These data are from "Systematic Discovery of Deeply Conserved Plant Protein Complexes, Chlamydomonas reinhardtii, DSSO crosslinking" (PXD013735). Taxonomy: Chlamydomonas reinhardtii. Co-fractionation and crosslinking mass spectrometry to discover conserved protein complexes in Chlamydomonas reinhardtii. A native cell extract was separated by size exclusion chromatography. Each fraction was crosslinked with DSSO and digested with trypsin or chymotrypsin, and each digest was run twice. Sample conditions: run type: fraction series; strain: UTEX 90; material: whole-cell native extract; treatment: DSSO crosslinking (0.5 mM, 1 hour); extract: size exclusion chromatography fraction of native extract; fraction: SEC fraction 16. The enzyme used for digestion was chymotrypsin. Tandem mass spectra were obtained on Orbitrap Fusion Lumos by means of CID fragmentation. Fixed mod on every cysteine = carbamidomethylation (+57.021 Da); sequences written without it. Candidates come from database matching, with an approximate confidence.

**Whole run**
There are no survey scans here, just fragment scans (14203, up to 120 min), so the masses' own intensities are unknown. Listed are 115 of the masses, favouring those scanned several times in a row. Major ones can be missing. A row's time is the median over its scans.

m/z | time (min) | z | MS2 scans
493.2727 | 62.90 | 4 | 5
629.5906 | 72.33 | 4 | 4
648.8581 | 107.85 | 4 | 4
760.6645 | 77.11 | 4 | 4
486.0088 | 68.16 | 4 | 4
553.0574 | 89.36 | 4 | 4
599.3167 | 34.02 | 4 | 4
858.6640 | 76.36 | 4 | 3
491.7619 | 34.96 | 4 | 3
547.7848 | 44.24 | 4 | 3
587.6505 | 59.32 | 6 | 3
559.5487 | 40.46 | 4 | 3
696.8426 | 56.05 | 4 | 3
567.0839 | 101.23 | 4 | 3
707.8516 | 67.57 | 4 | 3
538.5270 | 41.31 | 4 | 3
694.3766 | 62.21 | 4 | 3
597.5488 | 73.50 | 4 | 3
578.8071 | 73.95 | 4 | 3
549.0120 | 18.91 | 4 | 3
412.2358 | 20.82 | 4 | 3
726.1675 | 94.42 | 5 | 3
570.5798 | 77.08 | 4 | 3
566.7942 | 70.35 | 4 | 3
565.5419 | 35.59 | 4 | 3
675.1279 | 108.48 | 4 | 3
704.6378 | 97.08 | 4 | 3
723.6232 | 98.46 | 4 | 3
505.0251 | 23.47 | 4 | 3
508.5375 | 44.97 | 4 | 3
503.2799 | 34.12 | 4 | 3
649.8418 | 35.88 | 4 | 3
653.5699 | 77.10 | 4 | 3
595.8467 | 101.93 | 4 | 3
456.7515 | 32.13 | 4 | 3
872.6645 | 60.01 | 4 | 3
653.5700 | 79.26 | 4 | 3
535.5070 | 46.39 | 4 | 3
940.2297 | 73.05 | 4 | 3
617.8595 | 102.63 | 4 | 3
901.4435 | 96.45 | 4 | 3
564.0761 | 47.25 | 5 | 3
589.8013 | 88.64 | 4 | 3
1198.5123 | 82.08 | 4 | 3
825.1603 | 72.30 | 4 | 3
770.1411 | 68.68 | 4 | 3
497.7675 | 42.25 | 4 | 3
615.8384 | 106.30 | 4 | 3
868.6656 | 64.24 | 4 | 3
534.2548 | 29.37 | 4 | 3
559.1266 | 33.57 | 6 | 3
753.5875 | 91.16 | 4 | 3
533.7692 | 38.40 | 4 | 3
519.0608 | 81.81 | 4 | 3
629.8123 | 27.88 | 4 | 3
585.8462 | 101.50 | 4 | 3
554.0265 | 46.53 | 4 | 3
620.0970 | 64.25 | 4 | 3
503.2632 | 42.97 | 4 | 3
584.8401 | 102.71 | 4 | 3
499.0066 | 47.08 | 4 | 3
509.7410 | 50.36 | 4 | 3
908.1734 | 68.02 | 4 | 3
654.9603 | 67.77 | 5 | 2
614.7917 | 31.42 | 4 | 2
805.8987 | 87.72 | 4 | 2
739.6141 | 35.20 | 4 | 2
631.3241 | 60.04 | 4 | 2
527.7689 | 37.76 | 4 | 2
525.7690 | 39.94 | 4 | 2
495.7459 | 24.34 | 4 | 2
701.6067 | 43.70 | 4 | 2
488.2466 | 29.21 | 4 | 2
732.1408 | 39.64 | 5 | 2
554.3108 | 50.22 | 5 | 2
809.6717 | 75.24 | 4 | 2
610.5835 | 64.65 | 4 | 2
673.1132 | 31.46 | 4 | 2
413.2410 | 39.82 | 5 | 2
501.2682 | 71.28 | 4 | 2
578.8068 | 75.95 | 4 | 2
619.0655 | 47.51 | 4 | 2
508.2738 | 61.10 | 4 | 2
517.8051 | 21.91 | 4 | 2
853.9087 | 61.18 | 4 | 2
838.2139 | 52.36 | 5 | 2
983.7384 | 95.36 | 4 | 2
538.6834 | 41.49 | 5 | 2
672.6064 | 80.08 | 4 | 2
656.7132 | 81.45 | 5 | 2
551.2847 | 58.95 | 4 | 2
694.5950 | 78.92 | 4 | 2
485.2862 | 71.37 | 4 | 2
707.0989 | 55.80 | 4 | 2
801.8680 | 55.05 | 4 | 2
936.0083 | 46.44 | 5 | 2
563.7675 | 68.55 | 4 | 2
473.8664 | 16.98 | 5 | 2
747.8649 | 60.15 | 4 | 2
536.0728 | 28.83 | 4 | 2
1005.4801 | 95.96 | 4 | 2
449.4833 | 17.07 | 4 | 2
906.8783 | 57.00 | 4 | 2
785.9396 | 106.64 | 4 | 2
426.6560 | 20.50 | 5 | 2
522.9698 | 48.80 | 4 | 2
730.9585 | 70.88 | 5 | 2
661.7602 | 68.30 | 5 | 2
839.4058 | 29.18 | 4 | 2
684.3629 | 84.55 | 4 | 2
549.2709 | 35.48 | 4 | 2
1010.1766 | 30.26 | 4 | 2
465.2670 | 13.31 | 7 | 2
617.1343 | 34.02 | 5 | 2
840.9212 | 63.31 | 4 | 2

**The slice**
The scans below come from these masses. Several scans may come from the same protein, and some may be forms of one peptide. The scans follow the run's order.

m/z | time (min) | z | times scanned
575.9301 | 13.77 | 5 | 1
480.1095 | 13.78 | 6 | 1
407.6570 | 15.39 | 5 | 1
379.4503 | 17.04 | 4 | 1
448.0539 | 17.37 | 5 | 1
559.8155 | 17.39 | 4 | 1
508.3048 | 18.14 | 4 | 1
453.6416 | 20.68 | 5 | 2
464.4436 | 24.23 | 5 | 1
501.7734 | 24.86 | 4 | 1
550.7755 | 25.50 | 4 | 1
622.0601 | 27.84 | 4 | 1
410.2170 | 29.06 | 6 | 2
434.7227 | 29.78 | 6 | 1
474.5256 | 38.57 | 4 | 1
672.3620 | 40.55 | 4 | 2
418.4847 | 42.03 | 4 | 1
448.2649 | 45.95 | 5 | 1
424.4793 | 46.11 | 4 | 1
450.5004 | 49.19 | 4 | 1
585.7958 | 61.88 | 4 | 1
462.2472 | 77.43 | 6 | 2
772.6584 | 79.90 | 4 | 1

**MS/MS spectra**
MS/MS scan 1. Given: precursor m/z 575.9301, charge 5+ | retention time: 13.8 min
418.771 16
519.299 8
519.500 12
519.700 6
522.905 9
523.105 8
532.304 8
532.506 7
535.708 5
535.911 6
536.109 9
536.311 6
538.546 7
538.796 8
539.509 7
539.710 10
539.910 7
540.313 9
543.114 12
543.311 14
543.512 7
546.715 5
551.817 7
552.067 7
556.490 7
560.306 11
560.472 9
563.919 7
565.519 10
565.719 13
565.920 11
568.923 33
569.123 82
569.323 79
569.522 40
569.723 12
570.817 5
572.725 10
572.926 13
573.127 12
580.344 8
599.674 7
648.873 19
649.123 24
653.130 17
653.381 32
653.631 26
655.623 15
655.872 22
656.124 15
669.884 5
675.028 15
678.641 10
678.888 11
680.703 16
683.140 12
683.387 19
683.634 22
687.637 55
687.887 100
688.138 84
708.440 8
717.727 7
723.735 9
Ion assignments: y(5) at 580.344 | y(6) at 708.440 | y(7)²⁺ at 418.771 | y(9)²⁺ at 540.313 | b(15)³⁺ at 599.674 | b(17)³⁺ at 680.703 | b(9)-H2O²⁺ at 519.299
Sequences that fit:
- KQSQRTAVRNKIKEENEKKKGKTF - 60%

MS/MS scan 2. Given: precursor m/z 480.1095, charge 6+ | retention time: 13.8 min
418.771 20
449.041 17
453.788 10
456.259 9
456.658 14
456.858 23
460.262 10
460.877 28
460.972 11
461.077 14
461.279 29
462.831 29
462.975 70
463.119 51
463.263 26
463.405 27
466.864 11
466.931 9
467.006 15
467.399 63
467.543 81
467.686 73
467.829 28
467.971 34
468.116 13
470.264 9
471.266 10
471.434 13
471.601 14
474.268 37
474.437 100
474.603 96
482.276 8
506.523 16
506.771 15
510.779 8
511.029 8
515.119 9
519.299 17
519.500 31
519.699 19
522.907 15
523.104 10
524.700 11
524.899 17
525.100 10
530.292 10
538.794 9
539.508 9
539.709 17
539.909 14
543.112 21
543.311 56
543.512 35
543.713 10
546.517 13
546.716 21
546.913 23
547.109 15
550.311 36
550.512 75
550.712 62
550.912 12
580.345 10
Ion assignments: y(5) at 580.345 | y(7)²⁺ at 418.771 | b(9)-H2O²⁺ at 519.299
Sequences that fit:
- KQSQRTAVRNKIKEENEKKKGKTF - 60%

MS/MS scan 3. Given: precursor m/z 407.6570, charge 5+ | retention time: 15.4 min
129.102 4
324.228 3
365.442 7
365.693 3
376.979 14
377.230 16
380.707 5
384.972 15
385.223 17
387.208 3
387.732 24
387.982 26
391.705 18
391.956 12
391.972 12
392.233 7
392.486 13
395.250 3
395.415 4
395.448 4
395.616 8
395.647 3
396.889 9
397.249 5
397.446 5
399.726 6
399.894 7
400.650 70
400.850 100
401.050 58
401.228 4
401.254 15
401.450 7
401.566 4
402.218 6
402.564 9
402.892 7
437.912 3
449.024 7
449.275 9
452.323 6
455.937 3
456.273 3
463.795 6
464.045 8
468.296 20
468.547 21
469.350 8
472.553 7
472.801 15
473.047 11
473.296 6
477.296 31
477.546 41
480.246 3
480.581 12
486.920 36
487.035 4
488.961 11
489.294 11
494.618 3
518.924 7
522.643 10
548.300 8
Ion assignments: nothing assigned
Sequences that fit: no peptide assigned

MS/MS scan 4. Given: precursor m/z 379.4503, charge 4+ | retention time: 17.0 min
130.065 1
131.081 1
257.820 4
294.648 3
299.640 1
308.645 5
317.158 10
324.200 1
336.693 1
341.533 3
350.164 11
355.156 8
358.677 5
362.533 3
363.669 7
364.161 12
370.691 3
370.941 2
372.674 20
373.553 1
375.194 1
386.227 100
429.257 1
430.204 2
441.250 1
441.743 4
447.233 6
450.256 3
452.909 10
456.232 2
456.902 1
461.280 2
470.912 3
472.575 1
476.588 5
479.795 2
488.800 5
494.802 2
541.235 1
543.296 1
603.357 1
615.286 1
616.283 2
Ion assignments: y(5) at 603.357 | y(7)²⁺ at 386.227 | y(7)³⁺ at 257.820 | y(8)²⁺ at 450.256 | y(9)²⁺ at 543.296 | y(9)³⁺ at 362.533 | y(11)³⁺ at 452.909 | y(12)³⁺ at 476.588 | b(4) at 430.204 | b(5) at 616.283 | b(5)²⁺ at 308.645 | b(6)²⁺ at 372.674 | y(8)-H2O²⁺ at 441.250 | y(8)-NH3²⁺ at 441.743 | b(5)-H2O²⁺ at 299.640 | b(6)-H2O²⁺ at 363.669 | b(6)-NH3²⁺ at 364.161 | a(2) at 131.081 | p-NH3⁴⁺ at 375.194
Sequences that fit:
- SARDWQPANKRSV - 99%

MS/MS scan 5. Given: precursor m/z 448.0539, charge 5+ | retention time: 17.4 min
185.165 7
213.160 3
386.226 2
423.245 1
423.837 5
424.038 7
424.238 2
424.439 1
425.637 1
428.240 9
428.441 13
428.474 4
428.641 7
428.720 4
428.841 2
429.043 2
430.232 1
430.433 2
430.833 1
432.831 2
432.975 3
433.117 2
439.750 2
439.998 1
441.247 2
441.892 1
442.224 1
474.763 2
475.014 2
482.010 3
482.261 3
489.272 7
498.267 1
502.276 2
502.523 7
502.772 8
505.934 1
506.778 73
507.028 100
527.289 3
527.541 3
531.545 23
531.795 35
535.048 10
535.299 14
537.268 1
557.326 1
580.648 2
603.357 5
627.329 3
Ion assignments: y(5) at 603.357 | y(7)²⁺ at 386.226 | y(15)³⁺ at 580.648 | b(2) at 213.160 | b(12)³⁺ at 489.272 | y(8)-H2O²⁺ at 441.247 | a(2) at 185.165
Sequences that fit:
- LVQRPKSARDWQPANKRSV - 60%

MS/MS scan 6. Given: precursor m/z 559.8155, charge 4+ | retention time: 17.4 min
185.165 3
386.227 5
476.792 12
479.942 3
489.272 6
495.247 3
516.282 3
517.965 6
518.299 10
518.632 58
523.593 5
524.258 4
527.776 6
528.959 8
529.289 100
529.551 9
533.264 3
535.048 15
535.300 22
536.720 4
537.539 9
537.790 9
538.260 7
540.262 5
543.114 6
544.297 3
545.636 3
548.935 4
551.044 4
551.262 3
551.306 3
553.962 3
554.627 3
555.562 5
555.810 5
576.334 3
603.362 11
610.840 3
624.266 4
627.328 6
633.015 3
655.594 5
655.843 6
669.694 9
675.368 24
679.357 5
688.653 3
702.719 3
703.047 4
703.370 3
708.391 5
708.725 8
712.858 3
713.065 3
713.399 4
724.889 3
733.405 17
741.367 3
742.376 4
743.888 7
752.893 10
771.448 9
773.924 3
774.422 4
Relative to scan 4, this peptide measures about 721.46 Da heavier. The peaks in common include scan 4's y(5) and y(7)²⁺. Shifted by that mass, divided by the ion's charge: scan 4's b(6)²⁺ to 733.405 (b(12)²⁺ here).
Ion assignments: y(5) at 603.362 | y(7) at 771.448 | y(7)²⁺ at 386.227 | y(17)³⁺ at 675.368 | y(18)³⁺ at 708.391 | b(10)²⁺ at 576.334 | b(12)²⁺ at 733.405 | b(12)³⁺ at 489.272 | b(12)-NH3²⁺ at 724.889 | a(2) at 185.165 | p-NH3⁴⁺ at 555.562 | p-NH3⁴⁺ 13C at 555.810 | y(18)³⁺ 13C at 708.725
Sequences that fit:
- LVQRPKSARDWQPANKRSV - 90%

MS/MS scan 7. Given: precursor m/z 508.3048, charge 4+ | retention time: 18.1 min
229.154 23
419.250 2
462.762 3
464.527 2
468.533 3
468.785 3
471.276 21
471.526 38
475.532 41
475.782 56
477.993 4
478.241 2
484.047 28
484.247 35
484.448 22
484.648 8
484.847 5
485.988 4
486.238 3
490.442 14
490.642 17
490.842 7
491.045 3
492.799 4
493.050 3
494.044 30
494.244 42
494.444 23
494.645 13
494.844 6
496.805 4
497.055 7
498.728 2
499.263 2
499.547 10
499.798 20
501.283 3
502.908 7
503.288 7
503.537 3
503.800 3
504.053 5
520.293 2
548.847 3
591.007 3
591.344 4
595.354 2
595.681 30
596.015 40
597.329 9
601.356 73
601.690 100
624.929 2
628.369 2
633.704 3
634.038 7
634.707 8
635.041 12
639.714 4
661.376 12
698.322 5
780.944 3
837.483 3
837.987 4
Ion assignments: nothing assigned
Sequences that fit: not identified

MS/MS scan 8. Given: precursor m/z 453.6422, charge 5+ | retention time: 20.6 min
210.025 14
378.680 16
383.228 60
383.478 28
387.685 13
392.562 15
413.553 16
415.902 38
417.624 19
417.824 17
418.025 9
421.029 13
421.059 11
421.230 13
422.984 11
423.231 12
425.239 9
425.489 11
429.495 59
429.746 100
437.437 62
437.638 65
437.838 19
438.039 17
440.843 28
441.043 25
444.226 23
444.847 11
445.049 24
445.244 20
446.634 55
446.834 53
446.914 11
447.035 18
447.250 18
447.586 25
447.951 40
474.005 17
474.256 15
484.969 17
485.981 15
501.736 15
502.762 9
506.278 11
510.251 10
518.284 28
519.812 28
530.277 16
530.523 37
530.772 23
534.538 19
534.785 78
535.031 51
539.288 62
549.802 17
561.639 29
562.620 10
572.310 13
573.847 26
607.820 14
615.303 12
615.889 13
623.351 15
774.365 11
Ion assignments: nothing assigned
Sequences that fit: unassigned

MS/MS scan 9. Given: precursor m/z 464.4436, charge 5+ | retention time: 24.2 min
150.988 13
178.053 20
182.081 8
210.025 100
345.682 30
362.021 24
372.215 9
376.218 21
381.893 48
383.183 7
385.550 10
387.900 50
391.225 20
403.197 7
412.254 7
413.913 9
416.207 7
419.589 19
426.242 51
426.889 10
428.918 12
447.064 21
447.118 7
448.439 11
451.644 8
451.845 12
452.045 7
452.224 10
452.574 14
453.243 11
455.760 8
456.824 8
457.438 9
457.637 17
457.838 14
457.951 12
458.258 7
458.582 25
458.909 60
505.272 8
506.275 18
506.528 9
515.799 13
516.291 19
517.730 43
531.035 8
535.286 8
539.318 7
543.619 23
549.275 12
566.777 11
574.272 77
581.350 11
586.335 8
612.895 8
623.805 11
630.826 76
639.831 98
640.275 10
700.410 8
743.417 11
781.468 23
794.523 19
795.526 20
Ion assignments: y(1) at 182.081 | y(6)²⁺ at 345.682 | y(7)²⁺ at 403.197 | y(9)²⁺ at 517.730 | y(10)²⁺ at 574.272 | y(10)³⁺ at 383.183 | y(11)²⁺ at 623.805 | y(11)³⁺ at 416.207 | b(10)²⁺ at 586.335 | b(10)³⁺ at 391.225 | b(11)³⁺ at 428.918 | b(13)³⁺ at 505.272 | b(14)³⁺ at 543.619 | p-CH4SO⁵⁺ at 451.644 | p-CH4SO⁵⁺ 13C at 451.845 | p-CH4SO⁵⁺ 13C2 at 452.045
Sequences that fit:
- KM(+15.99)NARVKDIVLNDDGSVKHY - 90%

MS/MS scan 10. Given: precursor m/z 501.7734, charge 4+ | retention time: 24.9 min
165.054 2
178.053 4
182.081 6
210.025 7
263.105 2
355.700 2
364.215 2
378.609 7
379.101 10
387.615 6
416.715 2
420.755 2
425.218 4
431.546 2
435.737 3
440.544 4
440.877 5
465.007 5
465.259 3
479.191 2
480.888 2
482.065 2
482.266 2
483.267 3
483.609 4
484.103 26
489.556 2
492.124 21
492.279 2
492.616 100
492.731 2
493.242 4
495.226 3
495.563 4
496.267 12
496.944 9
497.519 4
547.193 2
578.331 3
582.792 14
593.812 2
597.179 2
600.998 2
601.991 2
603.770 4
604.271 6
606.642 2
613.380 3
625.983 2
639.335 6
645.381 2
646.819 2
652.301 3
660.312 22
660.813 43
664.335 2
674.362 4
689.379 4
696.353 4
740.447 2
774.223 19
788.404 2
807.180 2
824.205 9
Ion assignments: y(6)²⁺ at 425.218 | y(9)²⁺ at 582.792 | y(10)²⁺ at 639.335 | y(11)²⁺ at 696.353 | y(14)³⁺ at 601.991 | b(5) at 613.380 | b(6)²⁺ at 364.215 | b(7)²⁺ at 420.755 | b(10)²⁺ at 578.331 | y(2)-NH3 at 263.105 | b(6)-NH3²⁺ at 355.700 | p-NH3⁴⁺ at 497.519
Sequences that fit:
- SLRQKNISLDQERRNF - 90%

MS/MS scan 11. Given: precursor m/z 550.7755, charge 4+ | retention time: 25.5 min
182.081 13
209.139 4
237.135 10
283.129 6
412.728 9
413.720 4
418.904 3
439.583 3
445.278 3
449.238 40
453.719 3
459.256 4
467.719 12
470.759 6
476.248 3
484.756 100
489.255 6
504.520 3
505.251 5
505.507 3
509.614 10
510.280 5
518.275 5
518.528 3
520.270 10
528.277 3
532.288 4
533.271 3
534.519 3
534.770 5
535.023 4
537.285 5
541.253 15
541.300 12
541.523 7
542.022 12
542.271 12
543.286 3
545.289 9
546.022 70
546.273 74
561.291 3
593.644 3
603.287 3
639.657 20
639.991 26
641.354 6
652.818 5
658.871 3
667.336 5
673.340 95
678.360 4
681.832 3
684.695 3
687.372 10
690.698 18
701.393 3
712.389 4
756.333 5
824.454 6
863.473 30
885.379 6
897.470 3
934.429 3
Ion assignments: y(1) at 182.081 | y(2) at 283.129 | b(10)²⁺ at 603.287 | b(11)²⁺ at 652.818 | b(18)³⁺ at 639.657 | b(19)³⁺ at 673.340 | y(10)-NH3²⁺ at 489.255 | p-H2O⁴⁺ at 546.022 | p-NH3⁴⁺ at 546.273 | b(18)³⁺ 13C at 639.991
Sequences that fit:
- QRREANFDSTVGPKTTGATY as its M+1 isotope - 80%

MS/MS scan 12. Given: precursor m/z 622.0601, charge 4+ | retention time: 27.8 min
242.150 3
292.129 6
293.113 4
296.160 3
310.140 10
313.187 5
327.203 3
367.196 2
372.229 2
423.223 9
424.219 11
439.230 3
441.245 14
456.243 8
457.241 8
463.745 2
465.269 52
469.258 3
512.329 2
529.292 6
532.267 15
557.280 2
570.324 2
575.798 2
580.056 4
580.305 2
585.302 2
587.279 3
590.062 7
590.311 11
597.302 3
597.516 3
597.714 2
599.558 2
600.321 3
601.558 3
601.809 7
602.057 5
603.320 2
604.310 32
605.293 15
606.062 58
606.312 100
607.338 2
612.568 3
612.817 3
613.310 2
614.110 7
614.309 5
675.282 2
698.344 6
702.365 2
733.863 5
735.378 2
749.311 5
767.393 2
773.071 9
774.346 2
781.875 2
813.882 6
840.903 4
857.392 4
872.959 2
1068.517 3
Ion assignments: y(13)²⁺ at 698.344 | y(14)²⁺ at 733.863 | y(15)²⁺ at 813.882 | y(16)²⁺ at 857.392 | b(4) at 512.329 | y(15)-CH4SO²⁺ at 781.875 | p-CH4SO⁴⁺ at 606.062 | p-CH4SO⁴⁺ 13C at 606.312
Sequences that fit:
- RINKM(+15.99)LSCAGADRLQTGM(+15.99)RGAF - 60%

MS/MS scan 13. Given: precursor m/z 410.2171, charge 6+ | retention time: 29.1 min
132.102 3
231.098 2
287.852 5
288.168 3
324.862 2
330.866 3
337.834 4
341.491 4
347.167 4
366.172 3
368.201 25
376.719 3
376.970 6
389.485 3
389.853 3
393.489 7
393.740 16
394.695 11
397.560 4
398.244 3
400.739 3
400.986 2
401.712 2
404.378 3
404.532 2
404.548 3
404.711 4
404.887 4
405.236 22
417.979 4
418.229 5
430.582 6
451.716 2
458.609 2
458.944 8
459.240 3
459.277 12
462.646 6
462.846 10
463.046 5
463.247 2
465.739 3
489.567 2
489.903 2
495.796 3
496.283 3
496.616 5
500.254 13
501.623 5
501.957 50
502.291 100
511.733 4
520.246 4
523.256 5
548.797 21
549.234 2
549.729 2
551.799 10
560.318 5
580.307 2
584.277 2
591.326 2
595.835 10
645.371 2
Ion assignments: y(7)³⁺ at 287.852 | y(8)²⁺ at 495.796 | y(8)³⁺ at 330.866 | y(9)²⁺ at 560.318 | y(10)²⁺ at 595.835 | y(10)³⁺ at 397.560 | y(11)²⁺ at 645.371 | y(11)³⁺ at 430.582 | b(6)²⁺ at 394.695 | b(7)²⁺ at 451.716 | b(8)²⁺ at 520.246 | b(8)³⁺ at 347.167 | b(9)³⁺ at 366.172 | b(10)²⁺ at 584.277 | b(10)³⁺ at 389.853 | b(13)³⁺ at 489.567 | y(9)-NH3²⁺ at 551.799 | b(8)-NH3²⁺ at 511.733 | b(13)³⁺ 13C at 489.903
Sequences that fit:
- SIRCRDNHGAVAEEALRRAKF - 90%

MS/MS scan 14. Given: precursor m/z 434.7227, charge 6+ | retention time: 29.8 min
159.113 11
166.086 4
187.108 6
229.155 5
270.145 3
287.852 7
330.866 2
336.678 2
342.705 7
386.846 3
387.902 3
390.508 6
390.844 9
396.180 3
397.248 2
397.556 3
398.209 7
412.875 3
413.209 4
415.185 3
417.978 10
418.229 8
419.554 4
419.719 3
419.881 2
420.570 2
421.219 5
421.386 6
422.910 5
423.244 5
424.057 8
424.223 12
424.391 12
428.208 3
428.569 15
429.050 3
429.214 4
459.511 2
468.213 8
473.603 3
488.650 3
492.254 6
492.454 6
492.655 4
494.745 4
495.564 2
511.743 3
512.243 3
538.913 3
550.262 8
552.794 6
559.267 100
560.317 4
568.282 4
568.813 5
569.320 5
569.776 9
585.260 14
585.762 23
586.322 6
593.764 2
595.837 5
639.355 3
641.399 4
Against scan 13, the neutral mass is about 147.03 Da heavier. Recurring here: scan 13's y(7)³⁺, y(8)³⁺, y(9)²⁺, y(10)²⁺ and y(10)³⁺. Shifted by that mass, divided by the ion's charge: that scan's b(6)²⁺ to 468.213 (b(7)²⁺ here), b(8)²⁺ to 593.764 (b(9)²⁺ here), b(8)³⁺ to 396.180 (b(9)³⁺ here), b(9)³⁺ to 415.185 (b(10)³⁺ here).
Ion assignments: y(1) at 166.086 | y(7)³⁺ at 287.852 | y(8)³⁺ at 330.866 | y(9)²⁺ at 560.317 | y(10)²⁺ at 595.837 | y(10)³⁺ at 397.556 | b(7)²⁺ at 468.213 | b(9)²⁺ at 593.764 | b(9)³⁺ at 396.180 | b(10)³⁺ at 415.185 | b(13)³⁺ at 495.564 | p-CH4SO⁶⁺ at 424.057 | p-CH4SO⁶⁺ 13C at 424.223 | p-CH4SO⁶⁺ 13C2 at 424.391
Sequences that fit:
- M(+15.99)SIRCRDNHGAVAEEALRRAKF - 90%

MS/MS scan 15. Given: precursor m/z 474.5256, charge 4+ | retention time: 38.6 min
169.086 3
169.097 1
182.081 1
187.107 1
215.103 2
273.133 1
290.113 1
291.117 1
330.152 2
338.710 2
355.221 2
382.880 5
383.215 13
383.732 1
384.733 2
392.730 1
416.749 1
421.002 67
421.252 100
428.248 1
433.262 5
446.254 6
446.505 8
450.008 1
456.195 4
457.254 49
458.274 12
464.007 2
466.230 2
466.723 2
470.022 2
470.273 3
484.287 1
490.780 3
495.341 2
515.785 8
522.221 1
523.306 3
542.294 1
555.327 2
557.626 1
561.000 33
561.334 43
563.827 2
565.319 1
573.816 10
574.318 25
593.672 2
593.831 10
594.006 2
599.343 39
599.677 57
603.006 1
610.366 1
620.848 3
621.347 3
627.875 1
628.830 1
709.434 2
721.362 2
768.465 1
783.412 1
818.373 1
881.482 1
Ion assignments: y(8)²⁺ at 458.274 | y(9)²⁺ at 515.785 | y(10)²⁺ at 565.319 | y(11)²⁺ at 593.831 | y(14)³⁺ at 523.306 | y(14)⁴⁺ at 392.730 | y(15)³⁺ at 561.000 | y(15)⁴⁺ at 421.002 | y(16)³⁺ at 599.343 | b(2) at 215.103 | b(4) at 484.287 | b(6) at 709.434 | b(6)²⁺ at 355.221 | b(7)²⁺ at 383.732 | b(8)²⁺ at 433.262 | b(9)²⁺ at 490.780 | y(7)-NH3²⁺ at 421.252 | a(2) at 187.107 | p-H2O⁴⁺ at 470.022 | p-NH3⁴⁺ at 470.273 | internal-LRPK at 495.341 | y(15)³⁺ 13C at 561.334 | y(16)³⁺ 13C at 599.677
Sequences that fit:
- VDLRPKGVDGSRVERVL - 99%

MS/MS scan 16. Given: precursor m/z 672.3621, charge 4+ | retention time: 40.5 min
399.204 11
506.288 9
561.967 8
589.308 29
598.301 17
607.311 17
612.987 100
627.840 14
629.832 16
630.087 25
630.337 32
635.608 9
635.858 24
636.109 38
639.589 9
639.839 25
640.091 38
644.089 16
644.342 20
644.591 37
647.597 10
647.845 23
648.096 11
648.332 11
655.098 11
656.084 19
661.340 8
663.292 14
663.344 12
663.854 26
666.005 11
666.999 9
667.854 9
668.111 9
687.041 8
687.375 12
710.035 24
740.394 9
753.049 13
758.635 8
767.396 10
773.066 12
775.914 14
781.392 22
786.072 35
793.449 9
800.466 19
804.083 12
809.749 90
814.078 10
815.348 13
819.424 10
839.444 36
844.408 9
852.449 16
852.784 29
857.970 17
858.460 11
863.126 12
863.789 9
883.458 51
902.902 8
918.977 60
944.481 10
Ion assignments: y(14)²⁺ at 793.449 | y(15)²⁺ at 857.970 | y(18)³⁺ at 687.041 | y(20)³⁺ at 773.066 | y(22)³⁺ at 839.444 | y(22)⁴⁺ at 629.832 | y(23)³⁺ at 863.126 | y(23)⁴⁺ at 647.597 | b(8) at 844.408 | b(15)³⁺ at 561.967 | b(19)³⁺ at 710.035 | b(20)³⁺ at 753.049 | b(21)³⁺ at 786.072 | b(22)³⁺ at 809.749 | b(23)³⁺ at 852.449 | y(11)-NH3²⁺ at 635.858 | p-H2O⁴⁺ at 667.854 | p-NH3⁴⁺ at 668.111 | y(22)⁴⁺ 13C at 630.087 | y(22)⁴⁺ 13C2 at 630.337 | y(23)⁴⁺ 13C at 647.845 | y(23)⁴⁺ 13C2 at 648.096 | y(18)³⁺ 13C at 687.375 | b(23)³⁺ 13C at 852.784
Sequences that fit:
- VAAKEESEKEAVQRKSLEDEVAKL - 99%

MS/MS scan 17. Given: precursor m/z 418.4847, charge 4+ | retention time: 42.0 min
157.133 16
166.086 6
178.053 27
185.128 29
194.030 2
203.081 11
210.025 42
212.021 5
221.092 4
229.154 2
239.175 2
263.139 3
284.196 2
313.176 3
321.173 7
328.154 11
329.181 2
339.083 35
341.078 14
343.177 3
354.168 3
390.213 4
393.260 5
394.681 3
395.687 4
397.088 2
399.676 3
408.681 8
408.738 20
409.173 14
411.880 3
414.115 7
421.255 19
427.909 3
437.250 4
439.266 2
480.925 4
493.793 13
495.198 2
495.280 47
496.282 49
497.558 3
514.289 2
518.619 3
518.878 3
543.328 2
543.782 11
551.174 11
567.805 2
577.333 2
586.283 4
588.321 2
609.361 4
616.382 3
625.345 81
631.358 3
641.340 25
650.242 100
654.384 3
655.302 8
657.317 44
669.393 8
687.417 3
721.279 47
Ion assignments: nothing assigned
Sequences that fit: unknown

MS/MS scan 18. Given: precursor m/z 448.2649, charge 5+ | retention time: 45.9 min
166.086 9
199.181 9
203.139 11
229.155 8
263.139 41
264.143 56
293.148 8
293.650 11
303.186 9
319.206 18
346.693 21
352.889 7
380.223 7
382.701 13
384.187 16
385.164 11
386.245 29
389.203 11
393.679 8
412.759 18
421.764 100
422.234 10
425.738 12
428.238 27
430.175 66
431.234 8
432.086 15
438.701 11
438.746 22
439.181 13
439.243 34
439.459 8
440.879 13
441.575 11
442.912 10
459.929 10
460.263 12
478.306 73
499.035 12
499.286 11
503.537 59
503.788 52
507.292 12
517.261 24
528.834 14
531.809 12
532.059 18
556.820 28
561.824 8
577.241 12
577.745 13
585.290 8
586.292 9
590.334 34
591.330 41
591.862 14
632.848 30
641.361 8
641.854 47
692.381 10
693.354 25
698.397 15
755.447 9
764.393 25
Ion assignments: y(7)²⁺ at 386.245 | y(8)²⁺ at 421.764 | y(9)²⁺ at 478.306 | y(9)³⁺ at 319.206 | y(10)²⁺ at 528.834 | y(10)³⁺ at 352.889 | b(10)²⁺ at 591.330 | b(11)²⁺ at 641.854 | b(11)³⁺ at 428.238 | b(12)²⁺ at 698.397 | b(11)-H2O²⁺ at 632.848 | a(2) at 199.181
Sequences that fit:
- LITKEERPDVTLAGRNIAKL - 60%

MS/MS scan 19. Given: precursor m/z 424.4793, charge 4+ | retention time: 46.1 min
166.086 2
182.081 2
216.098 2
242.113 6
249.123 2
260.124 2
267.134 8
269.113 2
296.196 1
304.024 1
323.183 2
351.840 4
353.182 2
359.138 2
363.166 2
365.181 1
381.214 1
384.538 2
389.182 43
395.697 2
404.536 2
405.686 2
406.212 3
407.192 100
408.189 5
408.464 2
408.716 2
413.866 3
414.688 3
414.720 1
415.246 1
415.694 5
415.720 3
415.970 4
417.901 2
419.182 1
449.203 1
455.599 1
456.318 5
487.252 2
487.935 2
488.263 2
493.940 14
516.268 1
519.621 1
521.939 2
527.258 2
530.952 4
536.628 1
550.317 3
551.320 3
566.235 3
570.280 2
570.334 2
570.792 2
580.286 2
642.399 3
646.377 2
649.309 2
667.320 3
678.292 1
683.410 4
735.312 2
Ion assignments: y(4) at 456.318 | y(5) at 642.399 | y(12)³⁺ at 455.599 | y(13)³⁺ at 493.940 | y(14)³⁺ at 536.628 | b(2) at 216.098 | b(10)²⁺ at 527.258 | b(10)³⁺ at 351.840 | b(11)³⁺ at 413.866 | b(14)³⁺ at 521.939
Sequences that fit:
- SQDASRAHVTWPKVL - 90%

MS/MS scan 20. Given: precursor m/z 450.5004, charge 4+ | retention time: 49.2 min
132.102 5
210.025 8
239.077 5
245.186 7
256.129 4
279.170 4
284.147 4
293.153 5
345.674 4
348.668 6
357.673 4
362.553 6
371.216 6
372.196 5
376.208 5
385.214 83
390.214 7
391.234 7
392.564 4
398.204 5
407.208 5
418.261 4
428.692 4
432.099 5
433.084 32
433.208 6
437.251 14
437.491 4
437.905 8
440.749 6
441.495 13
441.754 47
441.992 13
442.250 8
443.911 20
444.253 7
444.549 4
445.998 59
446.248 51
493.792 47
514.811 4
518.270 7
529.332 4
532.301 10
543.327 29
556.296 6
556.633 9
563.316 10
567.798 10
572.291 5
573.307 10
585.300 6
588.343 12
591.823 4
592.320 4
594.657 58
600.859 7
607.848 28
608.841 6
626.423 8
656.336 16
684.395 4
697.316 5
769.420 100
Ion assignments: y(3) at 390.214 | y(4) at 518.270 | y(7)²⁺ at 437.251 | y(8)²⁺ at 493.792 | y(9)²⁺ at 543.327 | y(9)³⁺ at 362.553 | y(10)²⁺ at 607.848 | b(5) at 585.300 | b(5)²⁺ at 293.153 | b(6)²⁺ at 357.673 | b(7)²⁺ at 407.208 | b(10)²⁺ at 591.823 | b(14)³⁺ at 532.301 | b(5)-H2O²⁺ at 284.147 | b(6)-NH3 at 697.316 | b(6)-H2O²⁺ at 348.668 | b(7)-H2O²⁺ at 398.204 | p-H2O⁴⁺ at 445.998 | p-NH3⁴⁺ at 446.248 | b(10)²⁺ 13C at 592.320
Sequences that fit:
- QKQAEEVLKQVQGKW - 99%

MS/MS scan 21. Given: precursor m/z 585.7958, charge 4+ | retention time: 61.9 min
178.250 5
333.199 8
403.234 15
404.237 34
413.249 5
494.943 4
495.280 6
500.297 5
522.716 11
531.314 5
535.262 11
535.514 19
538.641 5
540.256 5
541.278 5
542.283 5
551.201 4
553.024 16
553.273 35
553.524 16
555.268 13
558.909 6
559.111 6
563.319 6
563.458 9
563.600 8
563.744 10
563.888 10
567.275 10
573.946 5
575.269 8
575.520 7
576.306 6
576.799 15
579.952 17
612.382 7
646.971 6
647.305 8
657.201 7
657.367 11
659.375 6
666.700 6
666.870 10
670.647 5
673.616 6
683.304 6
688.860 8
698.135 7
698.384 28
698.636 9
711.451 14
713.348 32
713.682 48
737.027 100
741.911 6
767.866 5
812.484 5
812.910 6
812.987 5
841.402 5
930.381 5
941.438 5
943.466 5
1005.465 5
Ion assignments: y(5) at 531.314 | y(6) at 659.375 | b(13)²⁺ at 767.866 | b(14)²⁺ at 841.402 | b(16)³⁺ at 646.971 | b(17)²⁺ at 1005.465 | b(17)³⁺ at 670.647 | b(18)³⁺ at 713.348 | b(19)³⁺ at 737.027 | b(16)³⁺ 13C at 647.305 | b(18)³⁺ 13C at 713.682
Sequences that fit:
- RDYPRPAFETAETFQEAKAL - 85%

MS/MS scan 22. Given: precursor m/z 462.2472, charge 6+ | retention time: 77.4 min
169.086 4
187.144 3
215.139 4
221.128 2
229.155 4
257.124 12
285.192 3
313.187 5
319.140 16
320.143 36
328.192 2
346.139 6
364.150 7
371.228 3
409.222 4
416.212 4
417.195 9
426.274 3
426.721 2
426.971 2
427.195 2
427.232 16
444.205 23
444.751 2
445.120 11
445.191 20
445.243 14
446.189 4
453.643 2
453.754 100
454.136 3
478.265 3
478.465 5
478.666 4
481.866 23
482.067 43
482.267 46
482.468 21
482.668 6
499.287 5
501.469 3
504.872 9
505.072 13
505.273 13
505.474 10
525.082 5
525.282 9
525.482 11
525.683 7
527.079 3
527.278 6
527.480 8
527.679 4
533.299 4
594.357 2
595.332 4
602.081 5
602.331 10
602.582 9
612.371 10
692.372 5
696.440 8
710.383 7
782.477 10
Ion assignments: y(5) at 533.299 | b(3) at 364.150 | y(4)-H2O at 416.212 | y(4)-NH3 at 417.195 | b(3)-H2O at 346.139 | a(2) at 221.128
Sequences that fit:
- FTDPAERESVKKSIDAFVKSVTGEK - 60%

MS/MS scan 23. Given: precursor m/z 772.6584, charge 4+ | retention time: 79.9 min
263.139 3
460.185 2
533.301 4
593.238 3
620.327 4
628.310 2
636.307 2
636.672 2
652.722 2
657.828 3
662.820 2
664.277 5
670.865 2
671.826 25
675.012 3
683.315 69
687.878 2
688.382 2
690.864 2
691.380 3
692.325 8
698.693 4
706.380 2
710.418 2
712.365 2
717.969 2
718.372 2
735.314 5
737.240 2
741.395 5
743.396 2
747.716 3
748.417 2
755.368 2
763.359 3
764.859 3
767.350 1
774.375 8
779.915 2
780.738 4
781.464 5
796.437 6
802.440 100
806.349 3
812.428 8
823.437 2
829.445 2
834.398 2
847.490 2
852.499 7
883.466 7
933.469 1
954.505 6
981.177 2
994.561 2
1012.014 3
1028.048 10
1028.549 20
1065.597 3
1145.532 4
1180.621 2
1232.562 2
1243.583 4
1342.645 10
Ion assignments: y(6) at 620.327 | y(7) at 748.417 | y(8) at 847.490 | y(9) at 994.561 | y(10) at 1065.597 | y(11) at 1180.621 | y(22)³⁺ at 802.440 | b(5) at 683.315 | b(16)²⁺ at 954.505 | b(16)³⁺ at 636.672 | b(17)²⁺ at 1012.014 | b(17)³⁺ at 675.012 | b(18)³⁺ at 698.693 | b(19)³⁺ at 747.716 | b(20)³⁺ at 780.738 | b(21)³⁺ at 823.437 | b(26)³⁺ at 981.177
Sequences that fit:
- RYFTDPAERESVKKSIDAFVKSVTGEK - 90%

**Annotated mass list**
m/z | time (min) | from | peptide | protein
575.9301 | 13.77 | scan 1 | KQSQRTAVRNKIKEENEKKKGKTF (uncertain) | Uncharacterized protein (A8HNX3), if the peptide is right
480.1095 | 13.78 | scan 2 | KQSQRTAVRNKIKEENEKKKGKTF (uncertain) | Uncharacterized protein (A8HNX3), if the peptide is right
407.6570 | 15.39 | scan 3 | unknown | -
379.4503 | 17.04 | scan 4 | SARDWQPANKRSV | RBCS2
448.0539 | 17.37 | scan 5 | LVQRPKSARDWQPANKRSV (uncertain) | RBCS2, if the peptide is right
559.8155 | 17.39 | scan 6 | LVQRPKSARDWQPANKRSV | RBCS2
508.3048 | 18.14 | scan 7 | unknown | -
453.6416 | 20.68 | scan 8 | unknown | -
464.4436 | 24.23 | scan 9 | KM(+15.99)NARVKDIVLNDDGSVKHY | PDS
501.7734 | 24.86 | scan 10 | SLRQKNISLDQERRNF | Uncharacterized protein (A0A2K3D9M3)
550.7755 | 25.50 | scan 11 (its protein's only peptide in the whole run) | QRREANFDSTVGPKTTGATY as its M+1 isotope (uncertain) | PSAG, if the peptide is right (rests on one peptide)
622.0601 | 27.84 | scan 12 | RINKM(+15.99)LSCAGADRLQTGM(+15.99)RGAF (uncertain) | Uncharacterized protein (A8IZK3), if the peptide is right
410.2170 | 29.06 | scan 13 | SIRCRDNHGAVAEEALRRAKF | Uncharacterized protein (A8IZK3)
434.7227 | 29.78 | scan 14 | M(+15.99)SIRCRDNHGAVAEEALRRAKF | Uncharacterized protein (A8IZK3)
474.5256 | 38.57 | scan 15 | VDLRPKGVDGSRVERVL | shmt
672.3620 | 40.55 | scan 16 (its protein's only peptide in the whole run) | VAAKEESEKEAVQRKSLEDEVAKL | Uncharacterized protein (A0A2K3D8U2) (rests on one peptide)
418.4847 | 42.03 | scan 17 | unknown | -
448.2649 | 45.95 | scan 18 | LITKEERPDVTLAGRNIAKL (uncertain) | Large ribosomal subunit protein uL4c (Q84U22), if the peptide is right
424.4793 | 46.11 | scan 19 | SQDASRAHVTWPKVL | shmt
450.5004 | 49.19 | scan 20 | QKQAEEVLKQVQGKW | Cyanobacterial aminoacyl-tRNA synthetase CAAD domain-containing protein (A8IAW5)
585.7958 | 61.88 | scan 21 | RDYPRPAFETAETFQEAKAL | PDS
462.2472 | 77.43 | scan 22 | FTDPAERESVKKSIDAFVKSVTGEK (uncertain) | Cyanobacterial aminoacyl-tRNA synthetase CAAD domain-containing protein (A8IAW5), if the peptide is right
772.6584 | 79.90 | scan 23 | RYFTDPAERESVKKSIDAFVKSVTGEK | Cyanobacterial aminoacyl-tRNA synthetase CAAD domain-containing protein (A8IAW5)

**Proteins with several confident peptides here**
- Scans 4 and 6: 2 peptides of Ribulose bisphosphate carboxylase small subunit, chloroplastic 2 (RBCS2, P08475). These scans cover residues 167-185 of its 185 residues. Scan 5 may belong here too.
- Scans 9 and 21: 2 peptides of Phytoene dehydrogenase (PDS, Q6J213). These scans cover residues 41-60 and 305-324 of its 564 residues.
- Scans 13 and 14: 2 peptides of Uncharacterized protein (CHLRE_09g388200v5, A8IZK3). These scans cover residues 136-157 of its 230 residues. Scan 12 may belong here too.
- Scans 15 and 19: 2 peptides of Serine hydroxymethyltransferase (shmt, Q8W4V3). These scans cover residues 43-57 and 396-412 of its 520 residues.
- Scans 20 and 23: 2 peptides of Cyanobacterial aminoacyl-tRNA synthetase CAAD domain-containing protein (CHLRE_10g433950v5, A8IAW5). These scans cover residues 55-69 and 125-151 of its 151 residues. Scan 22 may belong here too.